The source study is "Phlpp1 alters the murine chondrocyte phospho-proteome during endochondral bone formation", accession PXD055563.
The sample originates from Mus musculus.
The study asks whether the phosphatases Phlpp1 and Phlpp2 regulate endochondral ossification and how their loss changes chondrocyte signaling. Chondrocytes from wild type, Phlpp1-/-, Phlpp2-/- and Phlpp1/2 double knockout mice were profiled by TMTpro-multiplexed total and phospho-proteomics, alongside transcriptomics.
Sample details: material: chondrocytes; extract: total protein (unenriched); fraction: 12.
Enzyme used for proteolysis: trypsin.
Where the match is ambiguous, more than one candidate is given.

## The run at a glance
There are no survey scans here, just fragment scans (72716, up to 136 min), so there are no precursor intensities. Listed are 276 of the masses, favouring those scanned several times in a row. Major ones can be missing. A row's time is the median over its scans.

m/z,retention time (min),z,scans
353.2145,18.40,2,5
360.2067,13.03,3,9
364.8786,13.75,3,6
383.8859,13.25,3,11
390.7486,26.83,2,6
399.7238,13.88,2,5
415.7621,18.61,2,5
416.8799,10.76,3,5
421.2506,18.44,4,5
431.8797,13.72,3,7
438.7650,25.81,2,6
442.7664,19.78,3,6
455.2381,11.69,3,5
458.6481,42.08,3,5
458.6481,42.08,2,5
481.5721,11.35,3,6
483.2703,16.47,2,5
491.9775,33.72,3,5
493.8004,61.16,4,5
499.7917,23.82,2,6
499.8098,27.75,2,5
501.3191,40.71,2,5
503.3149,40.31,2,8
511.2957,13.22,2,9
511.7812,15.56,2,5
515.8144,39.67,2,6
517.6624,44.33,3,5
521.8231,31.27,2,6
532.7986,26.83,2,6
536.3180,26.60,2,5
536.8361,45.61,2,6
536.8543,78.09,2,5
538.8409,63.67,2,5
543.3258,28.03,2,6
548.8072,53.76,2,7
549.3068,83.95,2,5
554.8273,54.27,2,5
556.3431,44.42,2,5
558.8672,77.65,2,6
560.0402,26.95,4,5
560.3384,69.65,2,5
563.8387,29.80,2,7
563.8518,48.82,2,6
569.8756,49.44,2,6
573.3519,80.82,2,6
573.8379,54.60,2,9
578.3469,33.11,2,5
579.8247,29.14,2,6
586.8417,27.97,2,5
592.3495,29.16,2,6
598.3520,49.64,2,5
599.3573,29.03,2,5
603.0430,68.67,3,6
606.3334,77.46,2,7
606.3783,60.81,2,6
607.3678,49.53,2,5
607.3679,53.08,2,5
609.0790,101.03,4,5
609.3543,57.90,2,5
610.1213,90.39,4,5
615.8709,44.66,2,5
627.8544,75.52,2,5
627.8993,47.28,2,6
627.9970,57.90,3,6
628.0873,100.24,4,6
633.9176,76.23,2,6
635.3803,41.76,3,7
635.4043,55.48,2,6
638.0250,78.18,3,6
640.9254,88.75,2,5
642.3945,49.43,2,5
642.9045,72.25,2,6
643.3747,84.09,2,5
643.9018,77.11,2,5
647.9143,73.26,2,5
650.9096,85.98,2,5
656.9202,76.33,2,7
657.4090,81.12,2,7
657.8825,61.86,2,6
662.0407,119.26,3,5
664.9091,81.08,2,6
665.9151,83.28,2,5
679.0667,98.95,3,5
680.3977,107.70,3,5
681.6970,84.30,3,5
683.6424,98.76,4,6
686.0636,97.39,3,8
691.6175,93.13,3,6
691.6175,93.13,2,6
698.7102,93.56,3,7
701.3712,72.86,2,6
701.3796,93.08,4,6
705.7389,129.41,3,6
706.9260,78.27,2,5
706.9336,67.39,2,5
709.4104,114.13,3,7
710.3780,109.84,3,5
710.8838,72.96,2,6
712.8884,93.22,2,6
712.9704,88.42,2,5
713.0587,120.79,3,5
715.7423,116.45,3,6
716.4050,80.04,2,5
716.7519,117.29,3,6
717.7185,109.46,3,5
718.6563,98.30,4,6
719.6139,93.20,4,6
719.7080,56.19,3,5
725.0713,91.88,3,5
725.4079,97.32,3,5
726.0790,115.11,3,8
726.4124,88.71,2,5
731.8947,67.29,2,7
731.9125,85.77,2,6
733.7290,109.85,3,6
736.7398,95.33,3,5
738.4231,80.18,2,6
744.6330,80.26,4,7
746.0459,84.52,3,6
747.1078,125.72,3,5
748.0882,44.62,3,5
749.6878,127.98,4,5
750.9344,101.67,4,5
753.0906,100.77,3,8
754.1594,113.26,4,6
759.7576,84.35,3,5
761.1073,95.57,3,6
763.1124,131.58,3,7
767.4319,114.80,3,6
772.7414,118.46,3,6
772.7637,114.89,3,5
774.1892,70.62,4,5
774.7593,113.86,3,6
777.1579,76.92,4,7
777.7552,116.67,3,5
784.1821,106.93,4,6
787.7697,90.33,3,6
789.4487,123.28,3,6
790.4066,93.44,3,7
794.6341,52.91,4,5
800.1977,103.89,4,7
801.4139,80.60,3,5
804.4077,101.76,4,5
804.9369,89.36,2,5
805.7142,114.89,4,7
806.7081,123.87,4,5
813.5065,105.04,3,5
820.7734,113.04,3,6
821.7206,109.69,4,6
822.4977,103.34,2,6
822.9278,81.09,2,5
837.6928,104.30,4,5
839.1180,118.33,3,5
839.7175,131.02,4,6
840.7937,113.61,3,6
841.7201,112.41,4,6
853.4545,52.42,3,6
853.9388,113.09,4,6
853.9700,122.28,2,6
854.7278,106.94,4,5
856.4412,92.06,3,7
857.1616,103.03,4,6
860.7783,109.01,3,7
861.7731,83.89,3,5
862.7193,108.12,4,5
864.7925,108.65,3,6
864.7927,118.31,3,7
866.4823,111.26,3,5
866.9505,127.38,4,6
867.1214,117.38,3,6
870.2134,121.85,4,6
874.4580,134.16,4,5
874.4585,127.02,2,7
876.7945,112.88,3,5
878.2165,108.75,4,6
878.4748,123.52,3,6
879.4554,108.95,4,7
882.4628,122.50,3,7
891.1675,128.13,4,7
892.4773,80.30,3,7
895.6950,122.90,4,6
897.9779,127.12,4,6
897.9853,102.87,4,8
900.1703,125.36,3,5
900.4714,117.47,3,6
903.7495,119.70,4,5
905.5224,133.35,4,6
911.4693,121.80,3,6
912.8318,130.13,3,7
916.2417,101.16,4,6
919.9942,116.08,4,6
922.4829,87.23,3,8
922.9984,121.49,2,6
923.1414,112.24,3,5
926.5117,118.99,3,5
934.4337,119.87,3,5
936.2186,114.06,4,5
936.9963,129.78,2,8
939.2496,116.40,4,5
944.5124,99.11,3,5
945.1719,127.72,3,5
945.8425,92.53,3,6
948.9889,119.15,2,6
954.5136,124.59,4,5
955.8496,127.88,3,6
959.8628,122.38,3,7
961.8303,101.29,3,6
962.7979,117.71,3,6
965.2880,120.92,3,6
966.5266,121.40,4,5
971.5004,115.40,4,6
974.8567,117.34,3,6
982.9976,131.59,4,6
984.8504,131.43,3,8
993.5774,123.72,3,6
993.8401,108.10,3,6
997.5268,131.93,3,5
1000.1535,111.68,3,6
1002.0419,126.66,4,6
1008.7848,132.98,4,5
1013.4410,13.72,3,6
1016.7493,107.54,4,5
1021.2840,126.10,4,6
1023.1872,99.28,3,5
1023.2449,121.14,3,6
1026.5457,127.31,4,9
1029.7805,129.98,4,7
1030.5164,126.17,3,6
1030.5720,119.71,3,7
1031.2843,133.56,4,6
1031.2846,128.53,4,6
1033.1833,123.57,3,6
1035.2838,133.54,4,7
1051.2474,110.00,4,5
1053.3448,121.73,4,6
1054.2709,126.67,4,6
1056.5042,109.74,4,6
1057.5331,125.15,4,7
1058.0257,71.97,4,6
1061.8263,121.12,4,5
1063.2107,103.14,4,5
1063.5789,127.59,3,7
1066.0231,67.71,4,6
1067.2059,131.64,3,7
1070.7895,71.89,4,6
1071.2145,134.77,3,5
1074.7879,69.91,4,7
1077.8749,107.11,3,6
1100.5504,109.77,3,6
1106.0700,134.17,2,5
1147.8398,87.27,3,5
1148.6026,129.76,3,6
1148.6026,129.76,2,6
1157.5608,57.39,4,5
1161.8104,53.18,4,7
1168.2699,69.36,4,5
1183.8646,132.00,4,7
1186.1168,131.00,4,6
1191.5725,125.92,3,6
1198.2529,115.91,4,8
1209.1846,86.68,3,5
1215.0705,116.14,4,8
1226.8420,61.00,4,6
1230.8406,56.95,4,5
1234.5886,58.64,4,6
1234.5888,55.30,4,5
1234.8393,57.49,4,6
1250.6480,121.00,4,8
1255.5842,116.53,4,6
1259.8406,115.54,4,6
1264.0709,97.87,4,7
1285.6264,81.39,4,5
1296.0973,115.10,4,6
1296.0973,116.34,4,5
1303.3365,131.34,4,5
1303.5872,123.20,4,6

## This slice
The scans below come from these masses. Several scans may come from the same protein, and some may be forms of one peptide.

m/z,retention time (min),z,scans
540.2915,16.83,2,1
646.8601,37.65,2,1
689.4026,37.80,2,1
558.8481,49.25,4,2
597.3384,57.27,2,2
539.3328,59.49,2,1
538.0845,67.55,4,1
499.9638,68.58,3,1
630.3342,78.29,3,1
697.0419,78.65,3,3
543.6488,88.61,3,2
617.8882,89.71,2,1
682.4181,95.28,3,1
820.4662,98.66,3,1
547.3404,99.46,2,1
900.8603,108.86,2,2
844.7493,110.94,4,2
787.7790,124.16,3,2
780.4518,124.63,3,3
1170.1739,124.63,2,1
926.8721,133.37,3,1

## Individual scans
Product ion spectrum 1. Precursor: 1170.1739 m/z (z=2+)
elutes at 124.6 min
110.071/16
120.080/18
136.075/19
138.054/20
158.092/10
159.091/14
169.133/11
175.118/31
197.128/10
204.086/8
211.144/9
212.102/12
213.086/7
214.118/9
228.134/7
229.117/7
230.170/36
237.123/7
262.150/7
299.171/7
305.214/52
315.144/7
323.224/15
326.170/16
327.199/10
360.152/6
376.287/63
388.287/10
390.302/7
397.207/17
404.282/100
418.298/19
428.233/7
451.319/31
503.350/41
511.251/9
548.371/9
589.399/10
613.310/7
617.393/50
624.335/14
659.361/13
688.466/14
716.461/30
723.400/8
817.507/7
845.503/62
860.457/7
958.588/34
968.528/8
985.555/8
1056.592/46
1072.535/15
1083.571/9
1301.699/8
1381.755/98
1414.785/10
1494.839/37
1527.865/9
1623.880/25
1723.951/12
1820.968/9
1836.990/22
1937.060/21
Annotated peaks:
158.092	y1-NH3
159.091	imm W
169.133	int. PV-CO
175.118	y1
197.128	int. PV
211.144	int. LP
214.118	int. VN
228.134	int. NL
229.117	int. VE
299.171	int. ANL
305.214	cleaved tag
315.144	int. WQ
326.170	int. PVE
376.287	a1
397.207	int. PVEA
404.282	b1
503.350	b2
511.251	int. PVEAN
589.399	a3
617.393	b3
624.335	int. PVEANL
659.361	y5
688.466	a4
716.461	b4
817.507	a5
845.503	b5
958.588	b6
968.528	y17²⁺
985.555	y8
1056.592	y9
1381.755	y12
1494.839	y13
1623.880	y14
1836.990	y16
Putative peptide: [+304.2071]-VVNVELPVEANLVWQLGR
Probability: 99%
Protein: Heat shock protein 105 kDa (Hsph1, Q61699)

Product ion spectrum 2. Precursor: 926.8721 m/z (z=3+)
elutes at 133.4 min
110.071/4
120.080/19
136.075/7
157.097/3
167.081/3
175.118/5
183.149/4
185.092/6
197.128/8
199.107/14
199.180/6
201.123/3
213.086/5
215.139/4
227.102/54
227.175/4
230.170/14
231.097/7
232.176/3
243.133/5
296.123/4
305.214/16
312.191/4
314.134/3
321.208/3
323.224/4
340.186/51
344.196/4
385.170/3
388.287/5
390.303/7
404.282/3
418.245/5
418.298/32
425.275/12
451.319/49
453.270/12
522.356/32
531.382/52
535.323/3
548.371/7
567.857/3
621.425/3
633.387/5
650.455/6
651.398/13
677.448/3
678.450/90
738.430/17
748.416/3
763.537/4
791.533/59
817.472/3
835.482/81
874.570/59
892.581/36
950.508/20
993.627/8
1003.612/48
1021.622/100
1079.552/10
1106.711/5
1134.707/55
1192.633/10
Annotated peaks:
120.080	imm F
157.097	int. PS-CO
167.081	int. PS-H2O
185.092	int. PS
197.128	int. IT-H2O
199.107	int. PE-CO
199.180	int. LI-CO
213.086	int. DP
215.139	int. IT
227.102	int. PE
227.175	int. LI
231.097	int. TE
243.133	int. EI
296.123	int. PSE-H2O
305.214	cleaved tag
314.134	int. PSE
340.186	int. EIP
385.170	int. PSEA
390.303	a1
418.245	y5²⁺
418.298	b1
451.319	y1
453.270	int. IPEL
522.356	y2
531.382	b2
633.387	y3-H2O
650.455	a3
651.398	y3
678.450	b3
738.430	y4
763.537	a4
791.533	b4
817.472	y5-H2O
835.482	y5
874.570	b5-H2O
892.581	b5
950.508	y6
993.627	a6
1003.612	b6-H2O
1021.622	b6
1079.552	y7
1106.711	a7
1134.707	b7
1192.633	y8
Putative peptide: [+304.2071]-LLFITEIPELILEDPSEAK[+304.2071]
Probability: 99%
Protein: Nonsense-mediated mRNA decay factor SMG7 (Smg7, Q5RJH6)

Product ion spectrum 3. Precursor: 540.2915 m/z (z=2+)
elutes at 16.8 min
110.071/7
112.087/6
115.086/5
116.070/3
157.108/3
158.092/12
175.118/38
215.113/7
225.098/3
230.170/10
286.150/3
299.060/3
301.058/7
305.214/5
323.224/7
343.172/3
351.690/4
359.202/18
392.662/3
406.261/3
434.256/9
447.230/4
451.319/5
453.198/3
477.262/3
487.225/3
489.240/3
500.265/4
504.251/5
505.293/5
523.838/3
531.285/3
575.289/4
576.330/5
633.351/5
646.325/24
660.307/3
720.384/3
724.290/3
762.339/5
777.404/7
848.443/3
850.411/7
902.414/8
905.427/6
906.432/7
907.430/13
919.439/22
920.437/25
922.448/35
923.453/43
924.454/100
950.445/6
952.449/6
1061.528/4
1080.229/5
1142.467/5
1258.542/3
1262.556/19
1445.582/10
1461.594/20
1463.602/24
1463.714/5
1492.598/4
Annotated peaks:
112.087	imm R-NH3
157.108	y1-H2O
158.092	y1-NH3
175.118	y1
215.113	y2-NH3
286.150	y3-NH3
305.214	cleaved tag
343.172	y4-NH3
406.261	a1
434.256	b1
447.230	y5
487.225	y6-NH3
504.251	y6
505.293	b2
531.285	p-H2O²⁺
575.289	y7
576.330	b3
633.351	b4
646.325	y8
720.384	b5
777.404	b6
848.443	b7
Putative peptide: [+304.2071]-EAAGSGAGR
Probability: 99%
Protein: Solute carrier family 22 member 23 (Slc22a23, Q3UHH2)

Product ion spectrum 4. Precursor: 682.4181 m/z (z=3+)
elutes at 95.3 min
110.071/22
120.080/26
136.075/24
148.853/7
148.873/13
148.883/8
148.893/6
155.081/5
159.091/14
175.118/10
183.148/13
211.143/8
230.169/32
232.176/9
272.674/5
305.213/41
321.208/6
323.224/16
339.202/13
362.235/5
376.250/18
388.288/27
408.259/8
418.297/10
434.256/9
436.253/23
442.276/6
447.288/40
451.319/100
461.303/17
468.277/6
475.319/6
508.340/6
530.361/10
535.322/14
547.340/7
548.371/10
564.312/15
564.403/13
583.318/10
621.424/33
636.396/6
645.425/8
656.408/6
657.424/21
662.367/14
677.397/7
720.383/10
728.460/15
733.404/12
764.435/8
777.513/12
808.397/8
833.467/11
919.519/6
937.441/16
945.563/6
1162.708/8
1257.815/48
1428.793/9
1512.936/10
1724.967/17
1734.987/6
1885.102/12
Annotated peaks:
159.091	imm W
305.213	cleaved tag
408.259	a1
436.253	b1
451.319	y1
564.312	b2
677.397	b3
919.519	b5
Putative peptide: [+304.2071]-MQILEGWK[+304.2071]K[+304.2071]
Probability: 98%
Protein: NAD(P)H dehydrogenase [quinone] 1 (Nqo1, Q64669)

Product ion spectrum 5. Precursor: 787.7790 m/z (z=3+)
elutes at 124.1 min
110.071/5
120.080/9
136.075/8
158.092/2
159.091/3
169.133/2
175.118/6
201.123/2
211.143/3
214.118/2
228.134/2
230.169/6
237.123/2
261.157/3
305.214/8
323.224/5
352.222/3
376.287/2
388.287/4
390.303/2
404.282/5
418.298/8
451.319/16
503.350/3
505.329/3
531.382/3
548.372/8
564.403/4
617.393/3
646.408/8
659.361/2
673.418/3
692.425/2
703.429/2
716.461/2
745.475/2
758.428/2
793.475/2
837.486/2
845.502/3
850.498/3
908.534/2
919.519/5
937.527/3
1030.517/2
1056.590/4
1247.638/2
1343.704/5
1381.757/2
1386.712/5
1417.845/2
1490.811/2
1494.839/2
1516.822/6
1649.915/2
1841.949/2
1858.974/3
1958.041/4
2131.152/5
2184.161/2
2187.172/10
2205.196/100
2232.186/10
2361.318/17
Compared with scan 1, this peptide measures about 21.98 Da heavier. Shared peaks include scan 1's b1, b2, b3, b4, b5, y1, y5 and y9. Moved by the same mass: that scan's y13 to 1516.822, y16 to 1858.974.
Annotated peaks:
158.092	y1-NH3
159.091	imm W
175.118	y1
305.214	cleaved tag
376.287	a1
404.282	b1
503.350	b2
617.393	b3
659.361	y5
716.461	b4
758.428	y6
845.502	b5
1056.590	y9
1386.712	y12-NH3
1490.811	b11
1516.822	y13
1841.949	y16-NH3
1858.974	y16
1958.041	y17
2361.318	p
Putative peptide: [+304.2071]-VVNVELPVEANLVWQLGR and a sodium ion in place of a proton (+21.982 Da), position not fixed by the fragments
Probability: 90%
Protein: Heat shock protein 105 kDa (Hsph1, Q61699)

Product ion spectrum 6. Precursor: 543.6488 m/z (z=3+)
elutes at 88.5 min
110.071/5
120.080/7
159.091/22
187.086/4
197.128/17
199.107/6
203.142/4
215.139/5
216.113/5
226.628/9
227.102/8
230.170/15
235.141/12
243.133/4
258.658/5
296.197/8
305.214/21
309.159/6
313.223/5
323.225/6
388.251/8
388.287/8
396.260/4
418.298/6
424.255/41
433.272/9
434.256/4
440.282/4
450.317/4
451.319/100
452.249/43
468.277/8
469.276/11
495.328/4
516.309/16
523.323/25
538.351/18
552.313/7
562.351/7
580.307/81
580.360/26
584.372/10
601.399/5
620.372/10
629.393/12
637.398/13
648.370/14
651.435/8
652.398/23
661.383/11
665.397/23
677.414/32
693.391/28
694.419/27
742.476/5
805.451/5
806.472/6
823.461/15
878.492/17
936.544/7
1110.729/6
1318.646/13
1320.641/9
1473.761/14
Annotated peaks:
159.091	imm W
215.139	int. LE-CO
243.133	int. LE
305.214	cleaved tag
424.255	a1
451.319	y1
452.249	b1
516.309	y6-H2O²⁺
552.313	a2
580.307	b2
620.372	y2-NH3
629.393	b3-CH4SO
637.398	y2
665.397	a3
693.391	b3
694.419	y3
742.476	b4-CH4SO
805.451	y4-H2O
806.472	b4
823.461	y4
936.544	y5
Putative peptide: [+304.2071]-M[+15.9949]QILEGWK[+304.2071]
Probability: 99%
Protein: NAD(P)H dehydrogenase [quinone] 1 (Nqo1, Q64669)

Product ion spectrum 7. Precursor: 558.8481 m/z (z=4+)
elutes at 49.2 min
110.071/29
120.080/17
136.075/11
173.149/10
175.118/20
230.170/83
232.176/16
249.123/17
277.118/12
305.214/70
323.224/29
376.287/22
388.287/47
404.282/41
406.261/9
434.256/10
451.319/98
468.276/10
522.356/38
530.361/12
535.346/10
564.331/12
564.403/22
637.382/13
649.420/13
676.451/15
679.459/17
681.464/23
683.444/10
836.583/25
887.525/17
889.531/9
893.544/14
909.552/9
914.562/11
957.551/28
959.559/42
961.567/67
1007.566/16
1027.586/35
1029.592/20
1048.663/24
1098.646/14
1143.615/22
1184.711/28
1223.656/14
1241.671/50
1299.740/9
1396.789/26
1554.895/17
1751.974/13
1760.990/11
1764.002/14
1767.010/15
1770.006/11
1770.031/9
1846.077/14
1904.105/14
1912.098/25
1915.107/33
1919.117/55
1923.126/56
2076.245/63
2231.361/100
Annotated peaks:
305.214	cleaved tag
376.287	a1
404.282	b1
451.319	y1
522.356	y2
535.346	y4²⁺
637.382	y3
836.583	b2
1048.663	b4
1184.711	y5
1299.740	y6
1396.789	y7
Putative peptide: [+304.2071]-VK[+304.2071]PN[+0.9840]DK[+304.2071]DAK[+304.2071]
Probability: 99%
Protein: Serine/threonine-protein phosphatase 5 (Ppp5c, Q60676)

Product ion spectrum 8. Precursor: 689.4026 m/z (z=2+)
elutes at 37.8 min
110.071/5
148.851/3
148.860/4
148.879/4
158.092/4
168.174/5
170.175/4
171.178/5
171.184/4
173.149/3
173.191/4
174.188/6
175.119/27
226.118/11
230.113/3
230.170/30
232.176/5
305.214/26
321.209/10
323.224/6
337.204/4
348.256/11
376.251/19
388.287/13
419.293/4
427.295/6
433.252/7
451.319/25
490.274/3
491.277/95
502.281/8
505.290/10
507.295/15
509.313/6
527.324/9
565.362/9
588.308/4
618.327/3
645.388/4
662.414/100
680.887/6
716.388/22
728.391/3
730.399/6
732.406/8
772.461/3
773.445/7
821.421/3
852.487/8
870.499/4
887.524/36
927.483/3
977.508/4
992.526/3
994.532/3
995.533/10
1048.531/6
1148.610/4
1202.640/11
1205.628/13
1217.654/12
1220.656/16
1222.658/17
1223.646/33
Annotated peaks:
226.118	int. PQ
305.214	cleaved tag
348.256	a1
376.251	b1
451.319	y1
491.277	b2
565.362	y2
645.388	y3-NH3
662.414	y3
680.887	p-NH3²⁺
716.388	b4
772.461	y4-H2O
773.445	y4-NH3
870.499	y5-NH3
887.524	y5
927.483	b6
Putative peptide: [+304.2071]-ADPQPNK[+304.2071]
Probability: 99%
Protein: E3 ubiquitin-protein ligase MYCBP2 (Mycbp2, Q7TPH6)

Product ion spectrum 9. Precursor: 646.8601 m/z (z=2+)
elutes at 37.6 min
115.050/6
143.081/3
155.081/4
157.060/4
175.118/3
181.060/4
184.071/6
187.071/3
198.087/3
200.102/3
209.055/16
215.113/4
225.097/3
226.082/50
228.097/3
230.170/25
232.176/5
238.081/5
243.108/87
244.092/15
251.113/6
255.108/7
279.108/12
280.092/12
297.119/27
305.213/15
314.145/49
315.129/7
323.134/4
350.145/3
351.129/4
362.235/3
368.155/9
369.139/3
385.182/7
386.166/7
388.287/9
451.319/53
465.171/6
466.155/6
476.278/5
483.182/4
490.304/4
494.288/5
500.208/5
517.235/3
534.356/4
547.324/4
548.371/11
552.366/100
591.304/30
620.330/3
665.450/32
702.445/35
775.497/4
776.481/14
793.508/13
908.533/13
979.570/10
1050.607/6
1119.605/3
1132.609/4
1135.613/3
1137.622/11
Annotated peaks:
143.081	int. AA
187.071	int. AD
200.102	int. QA
215.113	a2
225.097	b2-H2O
226.082	b2-NH3
243.108	b2
244.092	int. DQ
297.119	b3-NH3
305.213	cleaved tag
314.145	b3
315.129	int. ADQ
368.155	b4-NH3
385.182	b4
386.166	int. QAAD
451.319	y1
483.182	b5-NH3
500.208	b5
534.356	y2-H2O
552.366	y2
665.450	y3
775.497	y4-H2O
776.481	y4-NH3
793.508	y4
908.533	y5
979.570	y6
1050.607	y7
Putative peptide: NQAADQITK[+304.2071]
Probability: 99%
Protein: Succinate--CoA ligase [GDP-forming] subunit beta, mitochondrial (Suclg2, Q9Z2I8)

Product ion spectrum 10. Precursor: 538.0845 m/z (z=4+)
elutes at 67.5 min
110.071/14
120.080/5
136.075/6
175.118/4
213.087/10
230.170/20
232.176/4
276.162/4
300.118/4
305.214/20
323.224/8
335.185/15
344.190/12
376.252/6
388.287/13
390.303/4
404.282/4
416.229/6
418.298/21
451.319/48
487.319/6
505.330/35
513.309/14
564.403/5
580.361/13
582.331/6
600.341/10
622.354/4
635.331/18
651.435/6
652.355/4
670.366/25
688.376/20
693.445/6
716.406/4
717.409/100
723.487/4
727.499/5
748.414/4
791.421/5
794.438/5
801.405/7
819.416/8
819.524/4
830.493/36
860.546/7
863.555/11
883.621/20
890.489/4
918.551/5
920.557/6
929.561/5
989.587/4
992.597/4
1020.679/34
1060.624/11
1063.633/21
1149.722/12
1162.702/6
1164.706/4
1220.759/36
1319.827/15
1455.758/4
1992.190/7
Annotated peaks:
110.071	imm H
213.087	int. PD
300.118	int. SPD
305.214	cleaved tag
390.303	a1
418.298	b1
451.319	y1
487.319	b2-H2O
505.330	b2
717.409	b4
830.493	b5
883.621	y2
929.561	b6
1020.679	y3
1149.722	y4
1220.759	y5
1319.827	y6
Putative peptide: [+304.2071]-LSPDIVAEHK[+304.2071]K[+304.2071]
Probability: 99%
Protein: NAD(P)H dehydrogenase [quinone] 1 (Nqo1, Q64669)

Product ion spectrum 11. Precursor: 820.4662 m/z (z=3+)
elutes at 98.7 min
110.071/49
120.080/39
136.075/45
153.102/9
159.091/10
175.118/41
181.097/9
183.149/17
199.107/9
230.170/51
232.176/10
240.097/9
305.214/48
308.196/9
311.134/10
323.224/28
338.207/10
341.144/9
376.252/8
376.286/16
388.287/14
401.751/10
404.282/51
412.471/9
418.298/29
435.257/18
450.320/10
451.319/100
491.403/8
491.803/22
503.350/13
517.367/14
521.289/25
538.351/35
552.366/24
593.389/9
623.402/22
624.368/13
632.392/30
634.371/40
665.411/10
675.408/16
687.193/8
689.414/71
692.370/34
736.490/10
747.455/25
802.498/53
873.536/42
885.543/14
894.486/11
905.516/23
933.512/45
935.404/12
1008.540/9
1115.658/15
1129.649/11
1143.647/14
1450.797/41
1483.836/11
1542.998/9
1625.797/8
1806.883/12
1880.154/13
Annotated peaks:
136.075	imm Y
305.214	cleaved tag
376.286	a1
404.282	b1
451.319	y1
503.350	b2
552.366	y2
623.402	y3
689.414	b4
736.490	y4
802.498	b5
873.536	b6
1129.649	b8
Putative peptide: [+304.2071]-VVGELAQQM[+15.9949]IGYNLATK[+304.2071]
Probability: 98%
Protein: Succinate--CoA ligase [GDP-forming] subunit beta, mitochondrial (Suclg2, Q9Z2I8)

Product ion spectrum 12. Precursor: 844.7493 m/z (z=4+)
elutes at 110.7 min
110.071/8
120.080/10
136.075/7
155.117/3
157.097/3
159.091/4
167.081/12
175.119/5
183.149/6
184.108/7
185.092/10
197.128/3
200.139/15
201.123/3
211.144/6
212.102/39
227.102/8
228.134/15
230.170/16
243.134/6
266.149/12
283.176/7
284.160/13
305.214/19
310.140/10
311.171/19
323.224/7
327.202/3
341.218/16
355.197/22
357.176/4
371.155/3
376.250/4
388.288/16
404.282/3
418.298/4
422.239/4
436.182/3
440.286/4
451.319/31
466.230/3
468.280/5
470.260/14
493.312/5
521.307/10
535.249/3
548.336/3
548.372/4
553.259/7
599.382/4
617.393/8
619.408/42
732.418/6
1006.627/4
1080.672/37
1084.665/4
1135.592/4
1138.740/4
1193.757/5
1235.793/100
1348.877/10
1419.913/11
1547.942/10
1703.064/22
Annotated peaks:
200.139	a2
228.134	b2
266.149	int. VPS-H2O
284.160	int. VPS
305.214	cleaved tag
311.171	int. PNV
341.218	b3
355.197	int. ISGP
371.155	int. SGPE
422.239	int. PLPN
451.319	y1
468.280	int. PSVAL
470.260	b4
521.307	int. PLPNV
599.382	int. PSK[+304.2071]-H2O
617.393	int. PSK[+304.2071]
619.408	y3
1135.592	b11-H2O
1138.740	y5
1235.793	y6
1348.877	y7
1419.913	y8
1703.064	y11
Putative peptide: NLLEISGPETVPLPNVPSVALPSK[+304.2071]PAK[+304.2071]
Probability: 90%
Protein: Charged multivesicular body protein 4b (Chmp4b, Q9D8B3)

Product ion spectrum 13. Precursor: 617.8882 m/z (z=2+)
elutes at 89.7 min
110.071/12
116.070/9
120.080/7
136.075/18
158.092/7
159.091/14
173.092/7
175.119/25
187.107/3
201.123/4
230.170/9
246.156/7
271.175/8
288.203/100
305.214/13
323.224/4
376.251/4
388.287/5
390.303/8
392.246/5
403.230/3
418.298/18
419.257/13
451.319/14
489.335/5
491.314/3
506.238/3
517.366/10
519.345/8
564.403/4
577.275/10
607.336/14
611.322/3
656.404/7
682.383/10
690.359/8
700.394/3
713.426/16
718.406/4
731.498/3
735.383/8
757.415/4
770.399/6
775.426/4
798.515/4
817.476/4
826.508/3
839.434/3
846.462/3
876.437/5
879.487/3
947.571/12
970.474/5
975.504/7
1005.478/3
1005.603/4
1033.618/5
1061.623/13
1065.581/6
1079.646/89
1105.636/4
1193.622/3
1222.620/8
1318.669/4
Annotated peaks:
158.092	y1-NH3
175.119	y1
271.175	y2-NH3
288.203	y2
305.214	cleaved tag
390.303	a1
403.230	y3
418.298	b1
517.366	b2
700.394	y6-H2O
718.406	y6
731.498	b4
817.476	y7
947.571	b6
Putative peptide: [+304.2071]-IVTITDLR
Probability: 99%
Protein: STAM-binding protein (Stambp, Q9CQ26)
Looks chimeric with: [+304.2071]-SSQYLMEVAHDLR (3+, m/z 618.32): b3 607.336, y5 611.322, b4 770.399, y7 839.434, y8 970.474

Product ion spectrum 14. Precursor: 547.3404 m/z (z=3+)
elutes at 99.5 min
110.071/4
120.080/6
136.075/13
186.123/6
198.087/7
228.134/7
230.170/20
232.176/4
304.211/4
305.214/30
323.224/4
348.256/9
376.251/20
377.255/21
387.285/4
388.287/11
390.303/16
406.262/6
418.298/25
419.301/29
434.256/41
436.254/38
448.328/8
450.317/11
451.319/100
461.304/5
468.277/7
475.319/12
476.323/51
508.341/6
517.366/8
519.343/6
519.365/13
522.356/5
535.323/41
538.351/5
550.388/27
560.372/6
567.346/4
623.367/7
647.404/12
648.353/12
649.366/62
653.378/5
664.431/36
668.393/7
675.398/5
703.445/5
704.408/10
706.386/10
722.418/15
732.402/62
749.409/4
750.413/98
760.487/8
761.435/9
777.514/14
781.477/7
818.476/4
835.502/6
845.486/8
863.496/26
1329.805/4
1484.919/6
Annotated peaks:
228.134	int. LN
305.214	cleaved tag
436.254	b1
451.319	y1
535.323	b2
550.388	y2
647.404	y3-NH3
649.366	b3
664.431	y3
722.418	a4
732.402	b4-H2O
750.413	b4
760.487	y4-NH3
777.514	y4
835.502	a5
845.486	b5-H2O
863.496	b5
Putative peptide: [+304.2071]-MVNTLLNVK[+304.2071]
Probability: 99%
Protein: D-aminoacyl-tRNA deacylase 2 (Dtd2, Q8BHA3)

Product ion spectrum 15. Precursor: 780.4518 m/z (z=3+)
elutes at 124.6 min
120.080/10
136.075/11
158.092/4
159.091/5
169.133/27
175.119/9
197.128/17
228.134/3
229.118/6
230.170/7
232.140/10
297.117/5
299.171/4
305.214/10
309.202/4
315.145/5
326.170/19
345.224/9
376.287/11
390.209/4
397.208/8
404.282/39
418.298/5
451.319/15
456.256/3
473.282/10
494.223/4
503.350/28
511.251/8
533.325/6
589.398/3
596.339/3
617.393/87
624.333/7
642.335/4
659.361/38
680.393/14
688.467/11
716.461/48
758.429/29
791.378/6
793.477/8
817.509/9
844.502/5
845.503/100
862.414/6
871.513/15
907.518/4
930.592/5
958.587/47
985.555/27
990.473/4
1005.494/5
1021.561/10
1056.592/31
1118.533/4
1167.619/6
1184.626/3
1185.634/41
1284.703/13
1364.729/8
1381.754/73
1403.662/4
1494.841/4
Same neutral mass as scan 1, at another charge and at about the same time. The peaks in common include that scan's b5, b6, y1, y5, y8, y9, y12 and y13.
Annotated peaks:
158.092	y1-NH3
159.091	imm W
169.133	int. PV-CO
175.119	y1
197.128	int. PV
228.134	int. NL
229.118	int. VE
232.140	y2
299.171	int. ANL
305.214	cleaved tag
315.145	int. WQ
326.170	int. PVE
345.224	y3
376.287	a1
397.208	int. PVEA
404.282	b1
456.256	y4-NH3
473.282	y4
503.350	b2
511.251	int. PVEAN
589.398	a3
617.393	b3
624.333	int. PVEANL
642.335	y5-NH3
659.361	y5
688.467	a4
716.461	b4
758.429	y6
817.509	a5
845.503	b5
871.513	y7
930.592	a6
958.587	b6
985.555	y8
1056.592	y9
1167.619	y10-H2O
1185.634	y10
1284.703	y11
1364.729	y12-NH3
1381.754	y12
1494.841	y13
Putative peptide: [+304.2071]-VVNVELPVEANLVWQLGR
Probability: 99%
Protein: Heat shock protein 105 kDa (Hsph1, Q61699)

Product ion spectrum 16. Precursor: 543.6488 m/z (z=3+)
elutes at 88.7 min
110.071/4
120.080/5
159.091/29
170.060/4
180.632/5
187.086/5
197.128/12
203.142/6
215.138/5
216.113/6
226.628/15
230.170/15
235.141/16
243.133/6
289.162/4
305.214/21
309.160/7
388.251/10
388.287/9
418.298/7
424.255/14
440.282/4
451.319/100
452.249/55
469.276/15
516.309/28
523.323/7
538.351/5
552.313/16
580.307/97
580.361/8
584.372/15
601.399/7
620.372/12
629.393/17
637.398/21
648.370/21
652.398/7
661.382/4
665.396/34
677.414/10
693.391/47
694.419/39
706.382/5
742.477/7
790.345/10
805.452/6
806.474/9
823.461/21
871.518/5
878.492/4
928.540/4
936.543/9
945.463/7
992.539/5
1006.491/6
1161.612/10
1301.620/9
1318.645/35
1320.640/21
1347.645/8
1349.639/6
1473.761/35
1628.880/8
The same precursor as scan 6 and at about the same time. The peaks in common include that scan's b2, b3, b4, y1, y2, y3, y4 and y5.
Annotated peaks:
159.091	imm W
215.138	int. LE-CO
243.133	int. LE
305.214	cleaved tag
424.255	a1
451.319	y1
452.249	b1
516.309	y6-H2O²⁺
552.313	a2
580.307	b2
620.372	y2-NH3
629.393	b3-CH4SO
637.398	y2
665.396	a3
693.391	b3
694.419	y3
742.477	b4-CH4SO
805.452	y4-H2O
806.474	b4
823.461	y4
871.518	b5-CH4SO
928.540	b6-CH4SO
936.543	y5
992.539	b6
Putative peptide: [+304.2071]-M[+15.9949]QILEGWK[+304.2071]
Probability: 99%
Protein: NAD(P)H dehydrogenase [quinone] 1 (Nqo1, Q64669)

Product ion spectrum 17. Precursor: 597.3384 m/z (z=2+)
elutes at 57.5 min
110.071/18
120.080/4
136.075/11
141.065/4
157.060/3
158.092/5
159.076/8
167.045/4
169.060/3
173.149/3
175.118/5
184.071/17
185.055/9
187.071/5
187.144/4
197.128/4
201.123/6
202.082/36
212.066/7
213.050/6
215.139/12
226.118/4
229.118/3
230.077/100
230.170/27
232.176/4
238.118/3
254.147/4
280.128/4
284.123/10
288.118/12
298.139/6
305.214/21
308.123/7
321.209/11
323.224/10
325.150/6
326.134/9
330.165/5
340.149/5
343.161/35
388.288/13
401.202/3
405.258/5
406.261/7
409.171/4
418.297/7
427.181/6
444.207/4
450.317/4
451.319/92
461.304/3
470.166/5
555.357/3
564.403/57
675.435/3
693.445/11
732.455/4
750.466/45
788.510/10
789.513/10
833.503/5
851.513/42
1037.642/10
Annotated peaks:
141.065	int. TG-H2O
159.076	int. TG
169.060	int. GE-H2O
187.071	int. GE
187.144	int. IT-CO
197.128	int. IT-H2O
201.123	int. DI-CO
202.082	a2
212.066	b2-H2O
213.050	b2-NH3
215.139	int. IT
229.118	int. DI
230.077	b2
288.118	int. TGE
305.214	cleaved tag
325.150	b3-H2O
326.134	b3-NH3
330.165	int. DIT
343.161	b3
401.202	int. ITGE
427.181	b4-NH3
444.207	b4
451.319	y1
564.403	y2
675.435	y3-H2O
693.445	y3
732.455	y4-H2O
750.466	y4
833.503	y5-H2O
851.513	y5
Putative peptide: NDITGELK[+304.2071]
Probability: 99%
Protein: NAD(P)H dehydrogenase [quinone] 1 (Nqo1, Q64669)

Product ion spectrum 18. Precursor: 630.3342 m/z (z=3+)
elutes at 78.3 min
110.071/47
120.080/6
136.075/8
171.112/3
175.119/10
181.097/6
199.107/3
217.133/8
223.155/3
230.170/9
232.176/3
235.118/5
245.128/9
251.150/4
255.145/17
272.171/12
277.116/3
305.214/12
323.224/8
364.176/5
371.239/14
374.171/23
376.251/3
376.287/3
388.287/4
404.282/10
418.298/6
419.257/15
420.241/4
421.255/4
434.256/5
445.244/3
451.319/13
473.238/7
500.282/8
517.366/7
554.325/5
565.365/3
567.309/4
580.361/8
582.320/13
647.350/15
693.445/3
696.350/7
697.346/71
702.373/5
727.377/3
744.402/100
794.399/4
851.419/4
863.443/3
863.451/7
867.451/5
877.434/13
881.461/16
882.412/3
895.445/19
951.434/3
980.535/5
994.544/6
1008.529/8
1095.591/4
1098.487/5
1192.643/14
Annotated peaks:
110.071	imm H
120.080	imm F
136.075	imm Y
171.112	int. PT-CO
175.119	y1
181.097	int. PT-H2O
199.107	int. PT
217.133	int. PF-CO
223.155	int. LH-CO
235.118	int. HP
245.128	int. PF
251.150	int. LH
255.145	y2-NH3
272.171	y2
277.116	int. FE
305.214	cleaved tag
371.239	y3
374.171	int. PFE
419.257	b1
473.238	int. PFEV
500.282	y4
554.325	a2
582.320	b2
647.350	y5
697.346	b3
727.377	y6-NH3
744.402	y6
794.399	b4
863.451	y7-H2O
867.451	a5
877.434	b5-H2O
881.461	y7
895.445	b5
980.535	a6
994.544	y8
1008.529	b6
1095.591	y9
1192.643	y10
Putative peptide: [+304.2071]-NYDPTLHPFEVPR
Probability: 99%
Protein: DDB1- and CUL4-associated factor 13 (Dcaf13, Q6PAC3)

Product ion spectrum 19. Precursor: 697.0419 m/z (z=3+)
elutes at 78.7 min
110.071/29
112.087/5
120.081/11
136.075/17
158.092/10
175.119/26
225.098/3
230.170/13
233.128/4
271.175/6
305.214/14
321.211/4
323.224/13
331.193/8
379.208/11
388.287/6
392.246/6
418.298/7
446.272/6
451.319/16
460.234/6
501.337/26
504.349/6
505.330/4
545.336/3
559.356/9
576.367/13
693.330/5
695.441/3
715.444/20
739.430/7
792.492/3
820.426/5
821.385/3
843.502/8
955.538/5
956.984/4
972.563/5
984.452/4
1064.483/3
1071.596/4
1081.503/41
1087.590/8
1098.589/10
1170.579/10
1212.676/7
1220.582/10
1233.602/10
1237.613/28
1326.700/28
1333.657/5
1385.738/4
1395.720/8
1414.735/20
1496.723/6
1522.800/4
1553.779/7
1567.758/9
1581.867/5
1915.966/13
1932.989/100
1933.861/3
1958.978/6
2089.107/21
Annotated peaks:
112.087	imm R-NH3
120.081	imm F
136.075	imm Y
158.092	y1-NH3
175.119	y1
305.214	cleaved tag
379.208	y3
392.246	b1
505.330	b2
576.367	b3
693.330	y6
739.430	b4
821.385	y7
984.452	y8
1064.483	y9-NH3
1081.503	y9
1220.582	y10-NH3
1237.613	y10
1333.657	y11-NH3
1496.723	y12-NH3
1567.758	y13-NH3
1581.867	b11
2089.107	p
Putative peptide: [+304.2071]-SLAYLRPYQGQEFGR
Probability: 99%
Protein: Neuroblastoma amplified sequence (Nbas, E9Q411)

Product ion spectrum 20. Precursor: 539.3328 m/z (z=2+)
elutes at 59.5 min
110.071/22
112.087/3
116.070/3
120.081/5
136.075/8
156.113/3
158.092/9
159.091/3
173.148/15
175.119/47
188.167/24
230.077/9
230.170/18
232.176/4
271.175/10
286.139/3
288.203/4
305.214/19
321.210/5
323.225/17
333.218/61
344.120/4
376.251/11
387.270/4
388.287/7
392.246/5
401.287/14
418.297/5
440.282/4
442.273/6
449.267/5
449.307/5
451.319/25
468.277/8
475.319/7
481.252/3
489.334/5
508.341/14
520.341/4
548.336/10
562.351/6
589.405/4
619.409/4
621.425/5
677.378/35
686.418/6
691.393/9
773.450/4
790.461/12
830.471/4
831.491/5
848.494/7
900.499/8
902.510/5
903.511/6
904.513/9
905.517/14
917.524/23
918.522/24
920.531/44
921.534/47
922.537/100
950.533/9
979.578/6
Annotated peaks:
112.087	imm R-NH3
158.092	y1-NH3
175.119	y1
271.175	y2-NH3
288.203	y2
305.214	cleaved tag
392.246	b1
401.287	y3
449.267	b2
520.341	a3
548.336	b3
677.378	b4
686.418	y6
790.461	b5
Putative peptide: [+304.2071]-SGVEIIR
Probability: 90%
Other contenders: [+304.2071]-SGVELLR, 5%
Protein: STAM-binding protein (Stambp, Q9CQ26) (or a close relative)

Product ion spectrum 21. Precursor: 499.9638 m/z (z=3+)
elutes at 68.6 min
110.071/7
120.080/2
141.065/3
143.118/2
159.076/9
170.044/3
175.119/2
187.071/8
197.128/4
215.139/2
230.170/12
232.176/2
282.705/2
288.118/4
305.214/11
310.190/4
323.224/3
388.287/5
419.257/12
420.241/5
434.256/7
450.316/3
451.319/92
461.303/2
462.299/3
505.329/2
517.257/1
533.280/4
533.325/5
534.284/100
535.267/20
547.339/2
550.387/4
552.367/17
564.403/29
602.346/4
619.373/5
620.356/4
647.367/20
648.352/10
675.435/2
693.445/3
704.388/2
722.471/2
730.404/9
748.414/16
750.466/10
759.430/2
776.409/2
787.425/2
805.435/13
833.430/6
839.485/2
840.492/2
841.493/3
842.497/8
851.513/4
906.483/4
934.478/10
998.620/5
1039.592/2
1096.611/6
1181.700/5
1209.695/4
Relative to scan 17, this peptide measures about 304.21 Da heavier. The peaks in common include scan 17's y1, y2, y3, y4 and y5. Moved by the same mass: that scan's b2 to 534.284, b3 to 647.367, b4 to 748.414.
Annotated peaks:
141.065	int. TG-H2O
159.076	int. TG
187.071	int. GE
197.128	int. IT-H2O
215.139	int. IT
282.705	y2²⁺
288.118	int. TGE
305.214	cleaved tag
419.257	b1
451.319	y1
517.257	b2-NH3
534.284	b2
564.403	y2
619.373	a3
647.367	b3
675.435	y3-H2O
693.445	y3
730.404	b4-H2O
748.414	b4
750.466	y4
787.425	b5-H2O
805.435	b5
851.513	y5
906.483	a6
934.478	b6
Putative peptide: [+304.2071]-NDITGELK[+304.2071]
Probability: 99%
Protein: NAD(P)H dehydrogenase [quinone] 1 (Nqo1, Q64669)

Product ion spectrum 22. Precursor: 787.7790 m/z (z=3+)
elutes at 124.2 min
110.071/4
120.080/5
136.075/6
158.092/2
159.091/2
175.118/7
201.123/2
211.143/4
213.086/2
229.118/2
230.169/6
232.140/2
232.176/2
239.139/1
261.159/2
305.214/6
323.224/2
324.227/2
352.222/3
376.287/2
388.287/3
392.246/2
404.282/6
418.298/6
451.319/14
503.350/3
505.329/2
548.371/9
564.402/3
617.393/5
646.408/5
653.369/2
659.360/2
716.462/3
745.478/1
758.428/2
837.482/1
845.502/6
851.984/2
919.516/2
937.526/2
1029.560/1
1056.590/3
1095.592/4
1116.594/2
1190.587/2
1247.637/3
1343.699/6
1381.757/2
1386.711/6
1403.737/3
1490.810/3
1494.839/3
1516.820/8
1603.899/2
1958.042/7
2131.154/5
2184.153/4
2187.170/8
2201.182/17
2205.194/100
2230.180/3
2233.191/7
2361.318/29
Same precursor as scan 5 and at about the same time. A modification may sit on another residue here, which would move the fragments between the two sites. The peaks in common include that scan's b3, b4, b11, y1, y5, y6, y9 and y17.
Annotated peaks:
158.092	y1-NH3
159.091	imm W
175.118	y1
232.140	y2
305.214	cleaved tag
376.287	a1
404.282	b1
503.350	b2
617.393	b3
659.360	y5
716.462	b4
758.428	y6
1056.590	y9
1381.757	y12
1490.810	b11
1494.839	y13
1603.899	b12
1958.042	y17
2361.318	p
Putative peptide: [+304.2071]-VVNVELPVEANLVWQLGR and a sodium ion in place of a proton (+21.982 Da), position not fixed by the fragments
Probability: 90%
Protein: Heat shock protein 105 kDa (Hsph1, Q61699)

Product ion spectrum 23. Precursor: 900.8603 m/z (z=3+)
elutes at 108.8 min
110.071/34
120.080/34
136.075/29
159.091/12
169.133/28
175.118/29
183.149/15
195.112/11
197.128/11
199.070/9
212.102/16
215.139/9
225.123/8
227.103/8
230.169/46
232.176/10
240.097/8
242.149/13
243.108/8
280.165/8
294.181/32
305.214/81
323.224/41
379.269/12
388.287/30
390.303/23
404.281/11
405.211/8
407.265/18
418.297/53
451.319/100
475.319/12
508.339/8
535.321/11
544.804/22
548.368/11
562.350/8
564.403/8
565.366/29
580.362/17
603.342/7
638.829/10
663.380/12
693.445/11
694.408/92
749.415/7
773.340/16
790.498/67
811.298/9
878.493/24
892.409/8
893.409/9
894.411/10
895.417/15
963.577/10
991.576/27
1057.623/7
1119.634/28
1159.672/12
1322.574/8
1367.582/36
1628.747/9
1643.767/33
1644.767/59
Annotated peaks:
120.080	imm F
294.181	int. PPV
305.214	cleaved tag
390.303	a1
407.265	int. PPVI
418.297	b1
451.319	y1
535.321	int. PPVIQ
562.350	y2-H2O
565.366	b2
580.362	y2
663.380	int. PPVIQQ
693.445	y3
694.408	b3
790.498	y4
878.493	b5
963.577	a6
991.576	b6
1119.634	b7
Putative peptide: [+304.2071]-LFEPSLQPPVIQQQPLEK[+304.2071] picked at isotope +1
Probability: 99%
Protein: Nonsense-mediated mRNA decay factor SMG7 (Smg7, Q5RJH6)

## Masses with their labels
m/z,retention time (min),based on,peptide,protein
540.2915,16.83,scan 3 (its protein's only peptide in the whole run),[+304.2071]-EAAGSGAGR,Slc22a23 (rests on one peptide)
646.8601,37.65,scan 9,NQAADQITK[+304.2071],Suclg2
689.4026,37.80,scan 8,[+304.2071]-ADPQPNK[+304.2071],Mycbp2
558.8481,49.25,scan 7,[+304.2071]-VK[+304.2071]PN[+0.9840]DK[+304.2071]DAK[+304.2071],Ppp5c
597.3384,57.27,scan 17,NDITGELK[+304.2071],Nqo1
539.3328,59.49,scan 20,[+304.2071]-SGVEIIR,Stambp (or a close relative)
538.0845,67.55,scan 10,[+304.2071]-LSPDIVAEHK[+304.2071]K[+304.2071],Nqo1
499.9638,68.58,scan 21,[+304.2071]-NDITGELK[+304.2071],Nqo1
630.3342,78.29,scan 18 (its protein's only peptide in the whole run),[+304.2071]-NYDPTLHPFEVPR,Dcaf13 (rests on one peptide)
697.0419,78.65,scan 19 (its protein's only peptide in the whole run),[+304.2071]-SLAYLRPYQGQEFGR,Nbas (rests on one peptide)
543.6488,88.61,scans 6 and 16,[+304.2071]-M[+15.9949]QILEGWK[+304.2071],Nqo1
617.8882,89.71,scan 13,[+304.2071]-IVTITDLR,Stambp
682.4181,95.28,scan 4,[+304.2071]-MQILEGWK[+304.2071]K[+304.2071],Nqo1
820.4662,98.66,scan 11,[+304.2071]-VVGELAQQM[+15.9949]IGYNLATK[+304.2071],Suclg2
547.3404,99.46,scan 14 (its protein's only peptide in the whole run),[+304.2071]-MVNTLLNVK[+304.2071],Dtd2 (rests on one peptide)
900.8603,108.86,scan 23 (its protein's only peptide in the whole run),[+304.2071]-LFEPSLQPPVIQQQPLEK[+304.2071] picked at isotope +1,Smg7 (rests on one peptide)
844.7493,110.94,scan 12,NLLEISGPETVPLPNVPSVALPSK[+304.2071]PAK[+304.2071],Chmp4b
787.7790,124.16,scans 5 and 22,"[+304.2071]-VVNVELPVEANLVWQLGR, carrying a sodium ion in place of a proton (+21.982 Da) at an undetermined site",Hsph1
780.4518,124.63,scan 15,[+304.2071]-VVNVELPVEANLVWQLGR,Hsph1
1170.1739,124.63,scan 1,[+304.2071]-VVNVELPVEANLVWQLGR,Hsph1
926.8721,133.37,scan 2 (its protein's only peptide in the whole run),[+304.2071]-LLFITEIPELILEDPSEAK[+304.2071],Smg7 (rests on one peptide)

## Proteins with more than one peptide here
- Scans 2 and 23: 2 peptides of Nonsense-mediated mRNA decay factor SMG7 (Smg7, Q5RJH6). These scans cover residues 482-500 and 781-798 of its 1138 residues.
- Scans 4, 6, 10, 16, 17 and 21: 4 peptides of NAD(P)H dehydrogenase [quinone] 1 (Nqo1, Q64669). These scans cover residues 54-61, 81-91 and 202-210 of its 274 residues.
- Scans 9 and 11: 2 peptides of Succinate--CoA ligase [GDP-forming] subunit beta, mitochondrial (Suclg2, Q9Z2I8). These scans cover residues 113-129 and 220-228 of its 433 residues.
- Scans 13 and 20: 2 peptides of STAM-binding protein (Stambp, Q9CQ26). These scans cover residues 39-45 and 417-424 of its 424 residues. 1 of the peptides could also come from a close relative.